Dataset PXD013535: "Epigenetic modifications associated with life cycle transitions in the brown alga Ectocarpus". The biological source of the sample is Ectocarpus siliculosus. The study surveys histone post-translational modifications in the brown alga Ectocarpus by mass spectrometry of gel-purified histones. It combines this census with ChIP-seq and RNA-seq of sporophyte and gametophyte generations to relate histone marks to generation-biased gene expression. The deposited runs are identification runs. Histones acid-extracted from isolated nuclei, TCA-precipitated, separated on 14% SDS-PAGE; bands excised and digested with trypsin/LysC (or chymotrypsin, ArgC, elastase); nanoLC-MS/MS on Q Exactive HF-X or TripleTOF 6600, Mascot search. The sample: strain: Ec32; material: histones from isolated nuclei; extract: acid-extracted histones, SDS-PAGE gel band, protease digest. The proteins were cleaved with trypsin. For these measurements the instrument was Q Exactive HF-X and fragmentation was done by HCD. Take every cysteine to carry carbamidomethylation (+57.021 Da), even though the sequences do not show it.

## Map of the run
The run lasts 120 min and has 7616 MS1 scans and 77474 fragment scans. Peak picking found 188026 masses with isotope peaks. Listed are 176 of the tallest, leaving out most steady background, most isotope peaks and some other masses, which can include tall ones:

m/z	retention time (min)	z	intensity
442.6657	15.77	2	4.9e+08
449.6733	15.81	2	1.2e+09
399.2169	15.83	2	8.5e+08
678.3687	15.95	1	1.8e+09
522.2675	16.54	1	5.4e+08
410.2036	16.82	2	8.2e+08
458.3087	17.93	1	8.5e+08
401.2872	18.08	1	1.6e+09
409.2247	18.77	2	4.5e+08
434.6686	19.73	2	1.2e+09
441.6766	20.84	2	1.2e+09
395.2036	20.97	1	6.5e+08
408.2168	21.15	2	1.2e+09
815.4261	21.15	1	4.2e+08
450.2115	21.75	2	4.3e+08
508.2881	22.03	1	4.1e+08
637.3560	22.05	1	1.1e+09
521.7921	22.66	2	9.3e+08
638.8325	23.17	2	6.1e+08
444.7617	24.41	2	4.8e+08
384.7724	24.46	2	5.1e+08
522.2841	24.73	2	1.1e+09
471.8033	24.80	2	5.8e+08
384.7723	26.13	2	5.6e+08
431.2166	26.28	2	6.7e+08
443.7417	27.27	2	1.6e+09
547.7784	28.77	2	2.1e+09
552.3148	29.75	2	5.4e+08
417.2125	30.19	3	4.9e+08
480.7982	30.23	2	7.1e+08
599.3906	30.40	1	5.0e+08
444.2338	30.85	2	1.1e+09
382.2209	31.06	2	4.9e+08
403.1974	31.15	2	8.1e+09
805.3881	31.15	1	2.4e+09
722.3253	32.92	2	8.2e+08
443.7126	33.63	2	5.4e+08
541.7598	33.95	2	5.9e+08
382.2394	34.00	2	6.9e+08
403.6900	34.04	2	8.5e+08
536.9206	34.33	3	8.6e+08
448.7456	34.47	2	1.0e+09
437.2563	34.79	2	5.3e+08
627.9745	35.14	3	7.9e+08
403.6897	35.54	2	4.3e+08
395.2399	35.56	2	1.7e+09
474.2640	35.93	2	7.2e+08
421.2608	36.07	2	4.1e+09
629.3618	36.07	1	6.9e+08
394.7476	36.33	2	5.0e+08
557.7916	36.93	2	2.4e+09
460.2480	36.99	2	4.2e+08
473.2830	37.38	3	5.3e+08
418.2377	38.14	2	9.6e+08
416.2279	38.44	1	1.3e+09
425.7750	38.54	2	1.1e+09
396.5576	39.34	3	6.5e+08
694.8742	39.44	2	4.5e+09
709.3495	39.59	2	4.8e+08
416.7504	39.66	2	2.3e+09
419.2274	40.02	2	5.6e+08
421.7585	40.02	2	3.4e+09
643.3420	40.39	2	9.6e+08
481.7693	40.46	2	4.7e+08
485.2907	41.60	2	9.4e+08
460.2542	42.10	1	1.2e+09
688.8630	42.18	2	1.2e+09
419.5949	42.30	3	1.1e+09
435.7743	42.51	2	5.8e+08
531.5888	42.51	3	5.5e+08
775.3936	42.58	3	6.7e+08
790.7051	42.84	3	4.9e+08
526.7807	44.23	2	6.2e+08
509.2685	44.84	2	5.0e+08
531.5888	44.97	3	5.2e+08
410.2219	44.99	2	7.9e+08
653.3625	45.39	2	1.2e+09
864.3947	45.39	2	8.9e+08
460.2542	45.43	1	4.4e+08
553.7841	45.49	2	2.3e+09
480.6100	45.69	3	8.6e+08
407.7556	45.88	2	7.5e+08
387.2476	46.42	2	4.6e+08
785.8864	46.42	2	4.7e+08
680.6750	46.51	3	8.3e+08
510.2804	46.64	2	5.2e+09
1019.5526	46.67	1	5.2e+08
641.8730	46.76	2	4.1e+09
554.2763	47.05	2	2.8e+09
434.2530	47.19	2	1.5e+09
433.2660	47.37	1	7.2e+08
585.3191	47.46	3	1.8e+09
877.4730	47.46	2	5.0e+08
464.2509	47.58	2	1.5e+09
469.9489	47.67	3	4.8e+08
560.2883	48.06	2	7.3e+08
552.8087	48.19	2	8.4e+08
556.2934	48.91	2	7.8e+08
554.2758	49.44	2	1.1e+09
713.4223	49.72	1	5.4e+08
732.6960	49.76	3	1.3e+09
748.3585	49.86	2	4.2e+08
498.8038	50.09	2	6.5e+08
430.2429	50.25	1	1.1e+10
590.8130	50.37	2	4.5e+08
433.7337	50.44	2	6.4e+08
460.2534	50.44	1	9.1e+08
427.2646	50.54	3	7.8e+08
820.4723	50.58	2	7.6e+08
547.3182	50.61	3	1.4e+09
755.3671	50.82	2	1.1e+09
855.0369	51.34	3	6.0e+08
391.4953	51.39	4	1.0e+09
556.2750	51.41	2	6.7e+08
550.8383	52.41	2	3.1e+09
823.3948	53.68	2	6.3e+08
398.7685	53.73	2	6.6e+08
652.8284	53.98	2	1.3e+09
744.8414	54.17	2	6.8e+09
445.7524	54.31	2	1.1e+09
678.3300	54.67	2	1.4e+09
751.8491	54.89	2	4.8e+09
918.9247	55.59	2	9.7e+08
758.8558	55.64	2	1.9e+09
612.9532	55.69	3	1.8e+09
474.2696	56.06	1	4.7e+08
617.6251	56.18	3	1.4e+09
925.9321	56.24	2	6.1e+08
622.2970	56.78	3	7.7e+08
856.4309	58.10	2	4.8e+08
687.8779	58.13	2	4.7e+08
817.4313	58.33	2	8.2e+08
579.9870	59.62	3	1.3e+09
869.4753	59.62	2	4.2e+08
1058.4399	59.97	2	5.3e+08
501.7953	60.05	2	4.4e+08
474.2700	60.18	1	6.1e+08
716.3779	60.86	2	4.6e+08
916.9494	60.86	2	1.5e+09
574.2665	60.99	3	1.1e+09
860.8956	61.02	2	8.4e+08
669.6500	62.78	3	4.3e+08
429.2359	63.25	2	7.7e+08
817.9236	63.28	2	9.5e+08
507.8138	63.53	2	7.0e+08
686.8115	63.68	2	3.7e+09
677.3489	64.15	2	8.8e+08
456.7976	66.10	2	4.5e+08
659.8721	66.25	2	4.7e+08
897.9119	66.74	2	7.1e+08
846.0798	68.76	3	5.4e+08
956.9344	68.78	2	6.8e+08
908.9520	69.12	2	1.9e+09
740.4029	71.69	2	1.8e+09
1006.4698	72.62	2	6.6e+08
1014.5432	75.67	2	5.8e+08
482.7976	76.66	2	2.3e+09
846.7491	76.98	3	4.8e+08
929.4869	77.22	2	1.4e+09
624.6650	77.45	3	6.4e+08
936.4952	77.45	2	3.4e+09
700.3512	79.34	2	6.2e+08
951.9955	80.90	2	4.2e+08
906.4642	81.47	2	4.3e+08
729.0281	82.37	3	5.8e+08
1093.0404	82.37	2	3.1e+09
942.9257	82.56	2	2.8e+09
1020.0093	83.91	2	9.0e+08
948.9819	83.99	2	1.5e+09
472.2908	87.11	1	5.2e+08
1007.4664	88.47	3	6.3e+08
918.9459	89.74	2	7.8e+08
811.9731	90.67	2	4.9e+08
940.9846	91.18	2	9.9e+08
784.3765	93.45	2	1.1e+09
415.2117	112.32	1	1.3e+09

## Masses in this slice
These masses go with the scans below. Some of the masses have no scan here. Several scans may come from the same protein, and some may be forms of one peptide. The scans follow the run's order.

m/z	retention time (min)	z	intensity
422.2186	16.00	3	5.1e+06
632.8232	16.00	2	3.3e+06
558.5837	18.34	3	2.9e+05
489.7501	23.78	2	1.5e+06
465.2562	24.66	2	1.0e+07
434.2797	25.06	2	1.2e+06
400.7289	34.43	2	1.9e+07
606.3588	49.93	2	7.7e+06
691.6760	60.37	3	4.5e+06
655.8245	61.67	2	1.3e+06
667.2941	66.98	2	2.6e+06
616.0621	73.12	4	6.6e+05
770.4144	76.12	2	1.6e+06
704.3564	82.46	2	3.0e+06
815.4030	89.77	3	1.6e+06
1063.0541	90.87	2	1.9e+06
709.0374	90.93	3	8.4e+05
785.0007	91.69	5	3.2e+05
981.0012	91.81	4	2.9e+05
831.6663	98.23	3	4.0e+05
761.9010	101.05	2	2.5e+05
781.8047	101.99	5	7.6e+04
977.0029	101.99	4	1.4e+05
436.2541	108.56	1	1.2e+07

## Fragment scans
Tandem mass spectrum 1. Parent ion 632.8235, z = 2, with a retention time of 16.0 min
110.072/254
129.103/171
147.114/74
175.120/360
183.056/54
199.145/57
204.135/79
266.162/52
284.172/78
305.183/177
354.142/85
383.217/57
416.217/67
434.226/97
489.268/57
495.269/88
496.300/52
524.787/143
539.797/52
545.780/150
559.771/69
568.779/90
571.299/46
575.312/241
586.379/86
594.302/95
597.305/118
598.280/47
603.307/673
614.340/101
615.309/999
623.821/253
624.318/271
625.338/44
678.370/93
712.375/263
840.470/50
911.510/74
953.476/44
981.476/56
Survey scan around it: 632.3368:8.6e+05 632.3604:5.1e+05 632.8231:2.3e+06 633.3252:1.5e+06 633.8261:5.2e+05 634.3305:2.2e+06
Matched peaks:
147.114,y1 +K
284.172,y2 +H
615.309,b5
981.476,b9
559.771,b10++ +H
129.103,y1-H2O
266.162,y2-H2O
495.269,y5-H2O
597.305,b5-H2O
598.280,b5-NH3
953.476,a9
623.821,precursor-H2O++
110.072,Imm-H
624.318,precursor-H2O++ M+1
Sequences that fit: {"REELSHTGAHK": "probable, 90%"}

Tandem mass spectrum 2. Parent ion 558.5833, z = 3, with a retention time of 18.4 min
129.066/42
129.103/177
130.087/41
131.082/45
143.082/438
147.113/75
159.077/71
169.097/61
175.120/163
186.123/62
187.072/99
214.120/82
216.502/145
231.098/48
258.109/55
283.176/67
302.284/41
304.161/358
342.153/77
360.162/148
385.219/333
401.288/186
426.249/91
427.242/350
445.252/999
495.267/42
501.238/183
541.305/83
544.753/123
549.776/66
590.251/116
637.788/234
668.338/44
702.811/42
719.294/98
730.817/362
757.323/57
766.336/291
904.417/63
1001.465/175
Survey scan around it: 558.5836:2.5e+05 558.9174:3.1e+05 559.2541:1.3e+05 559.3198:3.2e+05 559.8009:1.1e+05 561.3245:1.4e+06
Matched peaks:
175.120,y1 +R
304.161,y2 +E
590.251,y6
719.294,y7 +E
904.417,y9 +GK
1001.465,y10 +P
501.238,y10++
544.753,y11++ +S
637.788,y13++ +GE
730.817,y15++ +GE
766.336,y16++ +A
143.082,b2 +AA
214.120,b3 +A
757.323,y16-H2O++
186.123,a3
129.066,internal AG
159.077,internal GE-CO
187.072,internal GE
258.109,internal AGE
283.176,internal PGK
Sequences that fit: {"AAAGEGESPGKEGGGDER": "confident, 99%"}

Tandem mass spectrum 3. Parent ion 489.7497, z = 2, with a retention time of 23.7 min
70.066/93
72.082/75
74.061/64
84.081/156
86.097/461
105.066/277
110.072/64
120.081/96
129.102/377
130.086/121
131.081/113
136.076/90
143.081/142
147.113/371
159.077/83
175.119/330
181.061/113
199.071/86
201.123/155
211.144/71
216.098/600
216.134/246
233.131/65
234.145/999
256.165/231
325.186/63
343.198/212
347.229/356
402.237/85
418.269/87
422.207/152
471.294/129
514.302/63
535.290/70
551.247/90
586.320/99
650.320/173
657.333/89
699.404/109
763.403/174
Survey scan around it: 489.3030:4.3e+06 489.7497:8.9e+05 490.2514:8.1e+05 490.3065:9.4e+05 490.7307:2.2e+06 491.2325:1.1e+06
Matched peaks:
147.113,y1 +K
422.207,y4 +M[Oxidation]AG
551.247,y5 +E
650.320,y6 +V
763.403,y7 +I
216.098,b2 +SQ
129.102,y1-H2O
130.086,y1-NH3
586.320,y6-CH4SO
699.404,y7-CH4SO
199.071,b2-NH3
72.082,Imm-V
84.081,Imm-K-NH3
86.097,Imm-L/I
Sequences that fit: {"SQIVEM[Oxidation]AGK": "confident, 99%"}

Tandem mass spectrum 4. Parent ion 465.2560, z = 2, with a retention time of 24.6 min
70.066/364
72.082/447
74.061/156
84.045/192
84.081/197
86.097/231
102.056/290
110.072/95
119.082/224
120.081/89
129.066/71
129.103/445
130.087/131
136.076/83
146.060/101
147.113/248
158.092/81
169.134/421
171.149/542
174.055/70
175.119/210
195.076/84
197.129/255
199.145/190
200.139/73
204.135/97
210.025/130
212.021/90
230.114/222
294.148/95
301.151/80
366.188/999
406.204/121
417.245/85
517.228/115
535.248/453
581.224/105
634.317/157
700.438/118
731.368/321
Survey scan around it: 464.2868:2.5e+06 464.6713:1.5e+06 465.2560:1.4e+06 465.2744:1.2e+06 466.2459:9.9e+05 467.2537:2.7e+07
Matched peaks:
175.119,y1 +R
406.204,y4 +SGS
535.248,y5 +E
634.317,y6 +V
731.368,y7 +P
366.188,y7++
199.145,b2 +VV
158.092,y1-NH3
171.149,a2
169.134,internal VP-CO
197.129,internal VP
70.066,Imm-P
72.082,Imm-V
84.045,Imm-E-H2O
102.056,Imm-E
Sequences that fit: {"VVPVESGSR": "confident, 99%"}

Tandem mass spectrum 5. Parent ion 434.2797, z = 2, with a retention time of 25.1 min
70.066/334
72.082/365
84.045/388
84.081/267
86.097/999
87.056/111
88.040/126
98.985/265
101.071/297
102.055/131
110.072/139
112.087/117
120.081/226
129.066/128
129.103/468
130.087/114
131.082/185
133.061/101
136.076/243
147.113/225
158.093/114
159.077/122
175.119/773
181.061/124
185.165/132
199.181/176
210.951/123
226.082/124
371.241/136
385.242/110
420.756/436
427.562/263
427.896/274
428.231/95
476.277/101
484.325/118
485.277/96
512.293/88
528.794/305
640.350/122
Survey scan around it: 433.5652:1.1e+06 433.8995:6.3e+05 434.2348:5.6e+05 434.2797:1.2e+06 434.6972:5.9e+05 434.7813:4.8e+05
Matched peaks:
175.119,y1 +R
484.325,y4 +PVL
158.093,y1-NH3
70.066,Imm-P
72.082,Imm-V
86.097,Imm-L/I
87.056,Imm-N
112.087,Imm-R-NH3
Sequences that fit: {"INRPVLR": "unlikely, 30%", "something unlisted": "likely, 70%"}

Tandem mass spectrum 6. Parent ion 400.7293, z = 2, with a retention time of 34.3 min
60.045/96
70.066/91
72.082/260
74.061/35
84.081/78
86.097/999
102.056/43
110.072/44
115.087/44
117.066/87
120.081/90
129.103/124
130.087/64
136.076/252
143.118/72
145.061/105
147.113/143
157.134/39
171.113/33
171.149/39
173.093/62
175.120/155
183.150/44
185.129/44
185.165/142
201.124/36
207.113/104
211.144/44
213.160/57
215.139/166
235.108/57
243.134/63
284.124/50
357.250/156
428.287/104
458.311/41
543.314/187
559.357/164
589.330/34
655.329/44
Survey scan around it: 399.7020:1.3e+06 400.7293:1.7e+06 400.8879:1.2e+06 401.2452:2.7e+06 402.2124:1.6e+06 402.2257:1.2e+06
Matched peaks:
147.113,y1 +K
543.314,y5
145.061,b2 +SG
129.103,y1-H2O
130.087,y1-NH3
60.045,a1
117.066,a2
284.124,internal PAD
70.066,Imm-P
84.081,Imm-K-NH3
86.097,Imm-L/I
Sequences that fit: {"SGLPADLK": "possible, 40%", "something unlisted": "possible, 60%"}

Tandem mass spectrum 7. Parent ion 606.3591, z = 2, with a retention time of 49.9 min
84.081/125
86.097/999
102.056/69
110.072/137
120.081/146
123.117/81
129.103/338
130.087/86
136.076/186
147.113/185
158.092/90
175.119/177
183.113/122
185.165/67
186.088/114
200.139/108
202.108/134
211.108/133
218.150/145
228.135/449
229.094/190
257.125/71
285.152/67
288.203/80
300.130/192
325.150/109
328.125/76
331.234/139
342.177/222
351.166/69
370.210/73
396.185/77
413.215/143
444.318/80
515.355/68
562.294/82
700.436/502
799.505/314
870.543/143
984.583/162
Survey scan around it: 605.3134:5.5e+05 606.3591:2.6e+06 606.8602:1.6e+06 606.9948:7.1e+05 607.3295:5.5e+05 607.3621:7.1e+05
Matched peaks:
147.113,y1 +K
218.150,y2 +A
331.234,y3 +L
444.318,y4 +L
515.355,y5 +A
700.436,y7 +GQ
799.505,y8 +V
870.543,y9 +A
984.583,y10 +N
228.135,b2 +IN
342.177,b3 +N
413.215,b4 +A
129.103,y1-H2O
130.087,y1-NH3
211.108,b2-NH3
325.150,b3-NH3
396.185,b4-NH3
200.139,a2
158.092,internal NA-CO
186.088,internal NA
229.094,internal NN
257.125,internal GQA
300.130,internal NNA
370.210,internal GQAL
84.081,Imm-K-NH3
86.097,Imm-L/I
Sequences that fit: {"INNAVGQALLAK": "confident, 99%"}

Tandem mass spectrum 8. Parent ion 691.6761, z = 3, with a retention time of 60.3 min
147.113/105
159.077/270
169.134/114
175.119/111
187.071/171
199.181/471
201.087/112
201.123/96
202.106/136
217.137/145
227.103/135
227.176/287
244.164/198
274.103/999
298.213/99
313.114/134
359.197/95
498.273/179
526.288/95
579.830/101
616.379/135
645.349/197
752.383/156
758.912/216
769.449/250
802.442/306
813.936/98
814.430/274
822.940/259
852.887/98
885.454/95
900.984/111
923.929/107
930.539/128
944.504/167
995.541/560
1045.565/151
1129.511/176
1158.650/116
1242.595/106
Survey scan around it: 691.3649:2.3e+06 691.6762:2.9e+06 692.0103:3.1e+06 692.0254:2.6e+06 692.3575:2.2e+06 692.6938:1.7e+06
Matched peaks:
147.113,y1 +K
498.273,y4 +HDV
885.454,y8
1129.511,y10 +DE
1242.595,y11 +L
852.887,y15++
923.929,y17++ +AA
227.176,b2 +LL
298.213,b3 +A
944.504,b9
199.181,a2
Sequences that fit: {"LLAAGFEELDESQATHDVK": "probable, 90%"}

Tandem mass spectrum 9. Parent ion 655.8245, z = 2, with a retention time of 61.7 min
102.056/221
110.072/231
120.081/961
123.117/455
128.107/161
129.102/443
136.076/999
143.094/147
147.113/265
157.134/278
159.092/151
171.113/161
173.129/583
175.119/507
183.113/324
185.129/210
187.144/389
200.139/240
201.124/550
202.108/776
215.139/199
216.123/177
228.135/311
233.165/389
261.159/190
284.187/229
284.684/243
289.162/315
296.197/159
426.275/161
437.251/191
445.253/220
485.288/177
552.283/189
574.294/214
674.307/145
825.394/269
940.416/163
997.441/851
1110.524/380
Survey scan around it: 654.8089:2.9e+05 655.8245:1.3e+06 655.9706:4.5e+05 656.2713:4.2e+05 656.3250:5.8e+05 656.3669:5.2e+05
Matched peaks:
175.119,y1 +R
437.251,y3 +YV
552.283,y4 +D
825.394,y6 +CL
940.416,y7 +D
997.441,y8 +G
1110.524,y9 +L
201.124,b2 +VT
183.113,b2-H2O
296.197,b3-H2O
173.129,a2
136.076,Imm-Y
Sequences that fit: {"VTLGDCLDYVR": "confident, 99%"}

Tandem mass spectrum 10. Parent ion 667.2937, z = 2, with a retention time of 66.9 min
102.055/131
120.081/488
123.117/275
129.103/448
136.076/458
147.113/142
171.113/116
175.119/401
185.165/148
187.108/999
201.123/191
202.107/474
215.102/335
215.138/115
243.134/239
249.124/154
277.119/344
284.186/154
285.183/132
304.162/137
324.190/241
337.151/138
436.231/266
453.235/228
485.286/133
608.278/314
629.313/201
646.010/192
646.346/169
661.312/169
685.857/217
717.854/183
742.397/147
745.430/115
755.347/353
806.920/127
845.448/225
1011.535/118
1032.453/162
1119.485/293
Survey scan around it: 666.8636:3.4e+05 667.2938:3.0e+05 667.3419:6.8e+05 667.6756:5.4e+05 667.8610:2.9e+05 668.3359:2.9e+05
Matched peaks:
175.119,y1 +R
436.231,y4 +FGG
608.278,y6 +GD
755.347,y7 +F
1032.453,y10 +GGY
1119.485,y11 +S
215.102,b2 +DV
187.108,a2
120.081,Imm-F
136.076,Imm-Y
Sequences that fit: {"DVSGGYFGDFGGR": "confident, 99%"}

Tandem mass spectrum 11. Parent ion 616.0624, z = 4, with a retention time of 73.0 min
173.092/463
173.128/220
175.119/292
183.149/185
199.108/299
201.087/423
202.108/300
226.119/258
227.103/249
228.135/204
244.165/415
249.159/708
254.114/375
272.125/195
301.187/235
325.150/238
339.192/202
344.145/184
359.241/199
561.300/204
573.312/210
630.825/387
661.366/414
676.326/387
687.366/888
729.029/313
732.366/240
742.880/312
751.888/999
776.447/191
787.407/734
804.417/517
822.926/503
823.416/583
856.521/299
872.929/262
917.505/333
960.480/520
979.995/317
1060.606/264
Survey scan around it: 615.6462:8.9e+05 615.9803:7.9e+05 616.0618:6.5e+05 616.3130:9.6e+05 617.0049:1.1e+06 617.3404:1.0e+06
Matched peaks:
872.929,y15++
979.995,y17++ +TL
729.029,y19+++ +PE
249.159,a2
Sequences that fit: {"YIPETLVEAHRELEEAYEAAK": "unlikely, 35%", "something unlisted": "likely, 65%"}

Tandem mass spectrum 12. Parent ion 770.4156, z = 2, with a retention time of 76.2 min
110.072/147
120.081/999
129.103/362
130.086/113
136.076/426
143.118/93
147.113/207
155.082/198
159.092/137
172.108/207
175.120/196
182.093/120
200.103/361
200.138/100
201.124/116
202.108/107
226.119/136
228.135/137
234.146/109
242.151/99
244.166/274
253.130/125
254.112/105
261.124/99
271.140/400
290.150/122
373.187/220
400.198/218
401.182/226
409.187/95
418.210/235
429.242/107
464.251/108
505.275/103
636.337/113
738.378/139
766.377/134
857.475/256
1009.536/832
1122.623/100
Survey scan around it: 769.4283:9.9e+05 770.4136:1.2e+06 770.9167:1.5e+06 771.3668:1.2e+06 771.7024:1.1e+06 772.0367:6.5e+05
Matched peaks:
147.113,y1 +K
244.166,y2 +P
464.251,y4 +GY
636.337,y6 +TA
1009.536,y9 +PYL
505.275,y9++
1122.623,y10 +I
200.103,b2 +QA
271.140,b3 +A
418.210,b4 +F
129.103,y1-H2O
130.086,y1-NH3
182.093,b2-H2O
253.130,b3-H2O
254.112,b3-NH3
400.198,b4-H2O
401.182,b4-NH3
172.108,a2
261.124,internal PY
290.150,internal AAF
120.081,Imm-F
136.076,Imm-Y
Sequences that fit: {"QAAFIPYLTAGYPK": "confident, 99%"}

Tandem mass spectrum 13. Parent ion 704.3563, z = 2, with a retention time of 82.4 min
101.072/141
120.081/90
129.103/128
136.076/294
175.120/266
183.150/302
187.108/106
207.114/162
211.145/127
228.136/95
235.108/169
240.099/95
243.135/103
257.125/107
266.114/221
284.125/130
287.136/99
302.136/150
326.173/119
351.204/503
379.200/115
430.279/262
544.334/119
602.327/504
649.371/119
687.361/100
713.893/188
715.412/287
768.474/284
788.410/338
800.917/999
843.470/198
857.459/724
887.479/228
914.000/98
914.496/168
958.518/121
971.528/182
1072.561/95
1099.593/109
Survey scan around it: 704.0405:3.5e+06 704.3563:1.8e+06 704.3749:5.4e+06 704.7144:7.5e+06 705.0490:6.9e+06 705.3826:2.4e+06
Matched peaks:
175.120,y1 +R
687.361,y5
788.410,y6 +T
887.479,y7 +V
958.518,y8 +A
1072.561,y9 +N
235.108,b2 +YA
207.114,a2
287.136,internal ATN
120.081,Imm-F
136.076,Imm-Y
Sequences that fit: {"YATNAVTAFFFR": "confident, 99%"}

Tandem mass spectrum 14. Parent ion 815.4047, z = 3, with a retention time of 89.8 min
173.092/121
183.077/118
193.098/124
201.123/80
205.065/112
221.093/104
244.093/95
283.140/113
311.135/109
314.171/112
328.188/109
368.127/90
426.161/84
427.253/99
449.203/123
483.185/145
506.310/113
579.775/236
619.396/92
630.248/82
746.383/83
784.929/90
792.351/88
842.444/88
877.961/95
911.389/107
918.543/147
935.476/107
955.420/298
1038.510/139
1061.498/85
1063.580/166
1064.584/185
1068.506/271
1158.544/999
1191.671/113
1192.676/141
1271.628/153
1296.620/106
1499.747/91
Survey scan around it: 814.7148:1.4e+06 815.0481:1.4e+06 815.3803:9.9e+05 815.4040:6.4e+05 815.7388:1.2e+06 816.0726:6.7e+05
Matched peaks:
746.383,y6
1061.498,y9 +DEA
1158.544,y10 +P
579.775,y10++
1271.628,y11 +L
1499.747,y13 +DL
183.077,b2-H2O
311.135,b4-H2O
426.161,b5-H2O
483.185,b6-H2O
630.248,b7-H2O
173.092,a2
244.093,internal GAD
314.171,internal VVD
328.188,internal VDL
427.253,internal VVDL
Sequences that fit: {"EAGADGFVVVDLLPDEAHDFVTK": "possible, 60%", "something unlisted": "possible, 40%"}
Further peaks fit a co-eluting peptide: GYLDIIYLDEEMR (2+, m/z 815.40): b2 221.093, b4 449.203, y6 792.351, y7 955.420, y8 1068.506, y10 1296.620

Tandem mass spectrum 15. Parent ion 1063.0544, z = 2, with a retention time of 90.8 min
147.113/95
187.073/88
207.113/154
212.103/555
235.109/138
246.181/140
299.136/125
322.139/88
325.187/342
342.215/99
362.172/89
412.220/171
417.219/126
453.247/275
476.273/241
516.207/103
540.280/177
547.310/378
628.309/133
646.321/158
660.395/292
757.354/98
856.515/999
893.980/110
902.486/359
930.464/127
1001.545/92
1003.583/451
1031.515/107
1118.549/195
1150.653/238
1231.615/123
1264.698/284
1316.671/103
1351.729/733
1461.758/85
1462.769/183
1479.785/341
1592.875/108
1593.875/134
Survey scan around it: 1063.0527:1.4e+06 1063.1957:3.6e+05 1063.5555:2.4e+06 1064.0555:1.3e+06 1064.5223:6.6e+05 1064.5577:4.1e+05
Matched peaks:
147.113,y1 +K
246.181,y2 +V
476.273,y4 +TE
547.310,y5 +A
660.395,y6 +L
856.515,y8 +PV
1003.583,y9 +F
1150.653,y10 +F
1264.698,y11 +N
1351.729,y12 +S
1479.785,y13 +Q
1592.875,y14 +L
902.486,y16++ +PN
235.109,b2 +SF
322.139,b3 +S
646.321,b6 +PNL
1462.769,y13-NH3
893.980,y16-NH3++
516.207,b5-NH3
628.309,b6-H2O
757.354,b7-NH3
207.113,a2
212.103,internal PN
299.136,internal SPN
325.187,internal PNL
412.220,internal SPNL
453.247,internal PNLQ
540.280,internal PNLQS
1593.875,y14 M+1
Sequences that fit: {"SFSPNLQSNFFPVLATEVK": "confident, 99%"}

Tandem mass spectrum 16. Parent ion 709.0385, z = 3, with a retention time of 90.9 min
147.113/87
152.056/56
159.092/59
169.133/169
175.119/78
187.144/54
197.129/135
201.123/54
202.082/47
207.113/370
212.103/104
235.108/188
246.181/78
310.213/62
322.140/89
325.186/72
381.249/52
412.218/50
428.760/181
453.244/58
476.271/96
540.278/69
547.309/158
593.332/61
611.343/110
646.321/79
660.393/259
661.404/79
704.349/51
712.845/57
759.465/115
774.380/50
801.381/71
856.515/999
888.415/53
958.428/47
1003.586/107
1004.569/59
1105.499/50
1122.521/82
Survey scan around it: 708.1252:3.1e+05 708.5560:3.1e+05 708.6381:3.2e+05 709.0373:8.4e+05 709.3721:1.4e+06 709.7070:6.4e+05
The same neutral mass as scan 15, in a different charge state and at about the same time. The peaks in common include that scan's b6, y1, y2, y4, y5, y6, y8 and y9.
Matched peaks:
147.113,y1 +K
246.181,y2 +V
476.271,y4 +TE
547.309,y5 +A
660.393,y6 +L
759.465,y7 +V
856.515,y8 +P
428.760,y8++
1003.586,y9 +F
235.108,b2 +SF
322.140,b3 +S
646.321,b6 +PNL
774.380,b7 +Q
1122.521,b10 +SNF
958.428,b9-NH3
1105.499,b10-NH3
207.113,a2
169.133,internal PV-CO
197.129,internal PV
202.082,internal SN
212.103,internal PN
310.213,internal PVL
325.186,internal PNL
381.249,internal PVLA
412.218,internal SPNL
453.244,internal PNLQ
540.278,internal PNLQS
611.343,internal PVLATE
Sequences that fit: {"SFSPNLQSNFFPVLATEVK": "confident, 99%"}

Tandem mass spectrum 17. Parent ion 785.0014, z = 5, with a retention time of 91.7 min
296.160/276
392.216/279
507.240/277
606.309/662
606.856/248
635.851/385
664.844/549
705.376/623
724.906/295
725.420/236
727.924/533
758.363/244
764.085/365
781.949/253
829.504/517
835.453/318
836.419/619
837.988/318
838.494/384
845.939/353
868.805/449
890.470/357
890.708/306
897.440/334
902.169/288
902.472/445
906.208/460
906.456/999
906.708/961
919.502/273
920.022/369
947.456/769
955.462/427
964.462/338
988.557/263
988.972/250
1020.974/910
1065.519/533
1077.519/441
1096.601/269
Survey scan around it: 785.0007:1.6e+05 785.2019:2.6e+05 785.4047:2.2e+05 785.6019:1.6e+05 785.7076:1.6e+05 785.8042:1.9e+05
Matched peaks:
829.504,y7
724.906,y14++
837.988,y16++ +LI
764.085,y21+++
868.805,y24+++ +TNV
838.494,y16++ M+1
Sequences that fit: {"DAINEAM[Oxidation]RDWVTNVVDTHYLIGSAIGPHPFPTIVR": "possible, 60%", "something unlisted": "possible, 40%"}
Further peaks fit a co-eluting peptide: EALM[Oxidation]TTVHAM[Oxidation]TATQMVVDGTSK (3+, m/z 785.37): y4 392.216, y5 507.240, y6 606.309, y7 705.376, y8 836.419

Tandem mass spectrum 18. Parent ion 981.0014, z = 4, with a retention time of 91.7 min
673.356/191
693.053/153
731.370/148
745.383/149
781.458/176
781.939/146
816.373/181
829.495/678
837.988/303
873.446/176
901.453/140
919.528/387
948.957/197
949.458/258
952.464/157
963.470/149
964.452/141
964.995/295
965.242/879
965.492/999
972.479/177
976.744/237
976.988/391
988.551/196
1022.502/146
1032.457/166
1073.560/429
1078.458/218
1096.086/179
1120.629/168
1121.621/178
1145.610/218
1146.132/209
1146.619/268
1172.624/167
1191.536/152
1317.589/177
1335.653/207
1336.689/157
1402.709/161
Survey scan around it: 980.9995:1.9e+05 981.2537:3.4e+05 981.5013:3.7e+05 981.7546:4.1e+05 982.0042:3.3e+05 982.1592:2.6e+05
Matched peaks:
829.495,y7
1120.629,y10 +GPH
781.458,y15++
837.988,y16++ +L
919.528,y17++ +Y
1096.086,y20++ +DTH
1145.610,y21++ +V
1032.457,b9
1317.589,b11 +WV
816.373,b14++ +TNV
1335.653,b24-H2O++
964.995,precursor-CH4SO++++
976.744,precursor-NH3++++
965.242,precursor-CH4SO++++ M+1
965.492,precursor-CH4SO++++ M+2
976.988,precursor-NH3++++ M+1
Sequences that fit: {"DAINEAM[Oxidation]RDWVTNVVDTHYLIGSAIGPHPFPTIVR": "probable, 90%"}

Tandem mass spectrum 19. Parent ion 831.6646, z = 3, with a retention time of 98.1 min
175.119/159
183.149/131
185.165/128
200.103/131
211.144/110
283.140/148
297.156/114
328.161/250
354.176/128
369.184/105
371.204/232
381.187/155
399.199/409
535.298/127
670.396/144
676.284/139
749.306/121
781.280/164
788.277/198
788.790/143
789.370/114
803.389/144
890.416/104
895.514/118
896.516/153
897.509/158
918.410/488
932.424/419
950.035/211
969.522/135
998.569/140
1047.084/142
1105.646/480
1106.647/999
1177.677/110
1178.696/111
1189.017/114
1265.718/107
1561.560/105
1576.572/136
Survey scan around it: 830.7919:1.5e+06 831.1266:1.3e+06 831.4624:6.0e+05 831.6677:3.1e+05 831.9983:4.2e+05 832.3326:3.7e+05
Matched peaks: none made
Sequences that fit: unassigned

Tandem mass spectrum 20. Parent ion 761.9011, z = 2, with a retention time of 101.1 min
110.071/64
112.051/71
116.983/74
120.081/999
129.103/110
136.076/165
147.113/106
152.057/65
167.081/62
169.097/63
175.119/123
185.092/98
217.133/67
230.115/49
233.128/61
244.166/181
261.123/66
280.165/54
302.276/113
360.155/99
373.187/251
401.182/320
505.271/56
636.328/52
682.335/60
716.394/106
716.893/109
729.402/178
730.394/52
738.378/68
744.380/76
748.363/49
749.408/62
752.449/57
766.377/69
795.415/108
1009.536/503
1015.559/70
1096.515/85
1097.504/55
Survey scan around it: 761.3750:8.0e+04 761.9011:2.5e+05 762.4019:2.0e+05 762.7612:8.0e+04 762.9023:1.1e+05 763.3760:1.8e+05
Against scan 12, the neutral mass is about 17.03 Da lighter. The peaks in common include scan 12's y1, y2, y6, y9 and y9++. Moved by the same mass: scan 12's b4 to 401.182.
Matched peaks:
147.113,y1 +K
244.166,y2 +P
636.328,y6
749.408,y7 +L
1009.536,y9 +PY
505.271,y9++
401.182,b4
129.103,y1-H2O
373.187,a4
230.115,internal TAG
233.128,internal PY-CO
261.123,internal PY
120.081,Imm-F
136.076,Imm-Y
Sequences that fit: {"[Gln->pyro-Glu]-QAAFIPYLTAGYPK": "probable, 90%"}

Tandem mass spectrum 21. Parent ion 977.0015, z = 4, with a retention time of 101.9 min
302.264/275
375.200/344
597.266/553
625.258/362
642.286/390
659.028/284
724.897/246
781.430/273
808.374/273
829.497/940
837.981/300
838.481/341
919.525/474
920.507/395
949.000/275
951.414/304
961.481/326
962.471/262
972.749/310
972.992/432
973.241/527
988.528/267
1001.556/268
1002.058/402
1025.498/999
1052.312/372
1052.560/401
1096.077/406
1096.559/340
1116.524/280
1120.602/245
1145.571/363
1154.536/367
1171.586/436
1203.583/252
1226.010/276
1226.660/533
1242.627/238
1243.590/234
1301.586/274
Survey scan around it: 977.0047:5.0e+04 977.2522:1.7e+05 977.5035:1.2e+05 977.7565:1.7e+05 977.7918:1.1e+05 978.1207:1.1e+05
Relative to scan 18, this peptide measures about 16.00 Da lighter. Recurring here: scan 18's y16++ and y20++. Moved by the same mass, divided by the ion's charge: scan 18's b11 to 1301.586, b14++ to 808.374.
Matched peaks:
724.897,y14++
837.981,y16++ +LI
659.028,y18+++ +HY
1096.077,y20++ +DT
1301.586,b11
808.374,b14++ +TNV
642.286,b11-H2O++
838.481,y16++ M+1
Sequences that fit: {"DAINEAMRDWVTNVVDTHYLIGSAIGPHPFPTIVR": "possible, 60%", "something unlisted": "possible, 40%"}

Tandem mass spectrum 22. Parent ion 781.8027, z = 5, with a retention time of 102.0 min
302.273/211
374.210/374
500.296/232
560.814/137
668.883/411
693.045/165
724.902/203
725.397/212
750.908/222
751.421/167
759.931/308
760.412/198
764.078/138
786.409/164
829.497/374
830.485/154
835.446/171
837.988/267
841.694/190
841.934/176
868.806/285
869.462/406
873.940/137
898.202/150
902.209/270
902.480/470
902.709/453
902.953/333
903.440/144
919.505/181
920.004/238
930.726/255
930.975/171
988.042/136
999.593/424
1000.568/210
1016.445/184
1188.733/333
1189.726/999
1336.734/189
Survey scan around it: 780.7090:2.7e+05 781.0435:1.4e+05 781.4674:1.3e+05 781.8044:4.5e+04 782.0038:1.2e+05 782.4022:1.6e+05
Against scan 18, the neutral mass is about 16.00 Da lighter. The peaks in common include scan 18's y7 and y16++. Moved by the same mass: that scan's b9 to 1016.445.
Matched peaks:
829.497,y7
560.814,y10++ +GPH
374.210,y10+++
724.902,y14++
837.988,y16++ +LI
919.505,y17++ +Y
988.042,y18++ +H
764.078,y21+++ +VDT
868.806,y24+++ +TNV
1016.445,b9
725.397,y14++ M+1
920.004,y17++ M+1
Sequences that fit: {"DAINEAMRDWVTNVVDTHYLIGSAIGPHPFPTIVR": "probable, 90%"}

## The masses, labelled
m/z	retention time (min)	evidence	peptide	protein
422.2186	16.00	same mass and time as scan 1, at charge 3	REELSHTGAHK	Tryptophan synthase (D8LLB1)
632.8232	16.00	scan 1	REELSHTGAHK	Tryptophan synthase (D8LLB1)
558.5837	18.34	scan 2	AAAGEGESPGKEGGGDER	Aspartyl aminopeptidase (D8LK99)
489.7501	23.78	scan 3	SQIVEM[Oxidation]AGK	Tryptophan synthase (D8LLB1)
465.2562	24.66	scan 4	VVPVESGSR	Tryptophan synthase (D8LLB1)
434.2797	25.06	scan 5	INRPVLR (only a guess)	Aspartyl aminopeptidase (D8LK99), if the peptide is right
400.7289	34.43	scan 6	SGLPADLK (only a guess)	Tryptophan synthase (D8LLB1), if the peptide is right
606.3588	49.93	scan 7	INNAVGQALLAK	Tryptophan synthase (D8LLB1)
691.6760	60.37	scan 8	LLAAGFEELDESQATHDVK	Aspartyl aminopeptidase (D8LK99)
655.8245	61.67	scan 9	VTLGDCLDYVR	Tryptophan synthase (D8LLB1)
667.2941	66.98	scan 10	DVSGGYFGDFGGR	Tryptophan synthase (D8LLB1)
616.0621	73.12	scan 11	YIPETLVEAHRELEEAYEAAK (only a guess)	Tryptophan synthase (D8LLB1), if the peptide is right
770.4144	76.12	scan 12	QAAFIPYLTAGYPK	Tryptophan synthase (D8LLB1)
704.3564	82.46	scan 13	YATNAVTAFFFR	Aspartyl aminopeptidase (D8LK99)
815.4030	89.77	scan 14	EAGADGFVVVDLLPDEAHDFVTK (uncertain)	Tryptophan synthase (D8LLB1), if the peptide is right
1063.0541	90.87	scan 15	SFSPNLQSNFFPVLATEVK	Aspartyl aminopeptidase (D8LK99)
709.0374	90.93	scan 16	SFSPNLQSNFFPVLATEVK	Aspartyl aminopeptidase (D8LK99)
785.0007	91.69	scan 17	DAINEAM[Oxidation]RDWVTNVVDTHYLIGSAIGPHPFPTIVR (uncertain)	Tryptophan synthase (D8LLB1), if the peptide is right
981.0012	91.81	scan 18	DAINEAM[Oxidation]RDWVTNVVDTHYLIGSAIGPHPFPTIVR	Tryptophan synthase (D8LLB1)
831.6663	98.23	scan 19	unassigned	-
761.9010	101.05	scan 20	[Gln->pyro-Glu]-QAAFIPYLTAGYPK	Tryptophan synthase (D8LLB1)
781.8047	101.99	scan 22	DAINEAMRDWVTNVVDTHYLIGSAIGPHPFPTIVR	Tryptophan synthase (D8LLB1)
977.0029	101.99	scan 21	DAINEAMRDWVTNVVDTHYLIGSAIGPHPFPTIVR (uncertain)	Tryptophan synthase (D8LLB1), if the peptide is right
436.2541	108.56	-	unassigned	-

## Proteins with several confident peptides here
- Scans 1, 3, 4, 7, 9, 10, 12, 18, 20 and 22: 8 peptides of Tryptophan synthase (Esi_0036_0051, D8LLB1). These scans cover residues 75-88, 135-145, 347-359, 422-444, 501-509, 513-547 and 559-567 of its 741 residues. Scans 6, 11, 14, 17 and 21 may belong here too.
- Scans 2, 8, 13, 15 and 16: 4 peptides of Aspartyl aminopeptidase (Esi_0283_0033, D8LK99). These scans cover residues 42-60, 135-153, 165-182 and 350-361 of its 454 residues. Scan 5 may belong here too.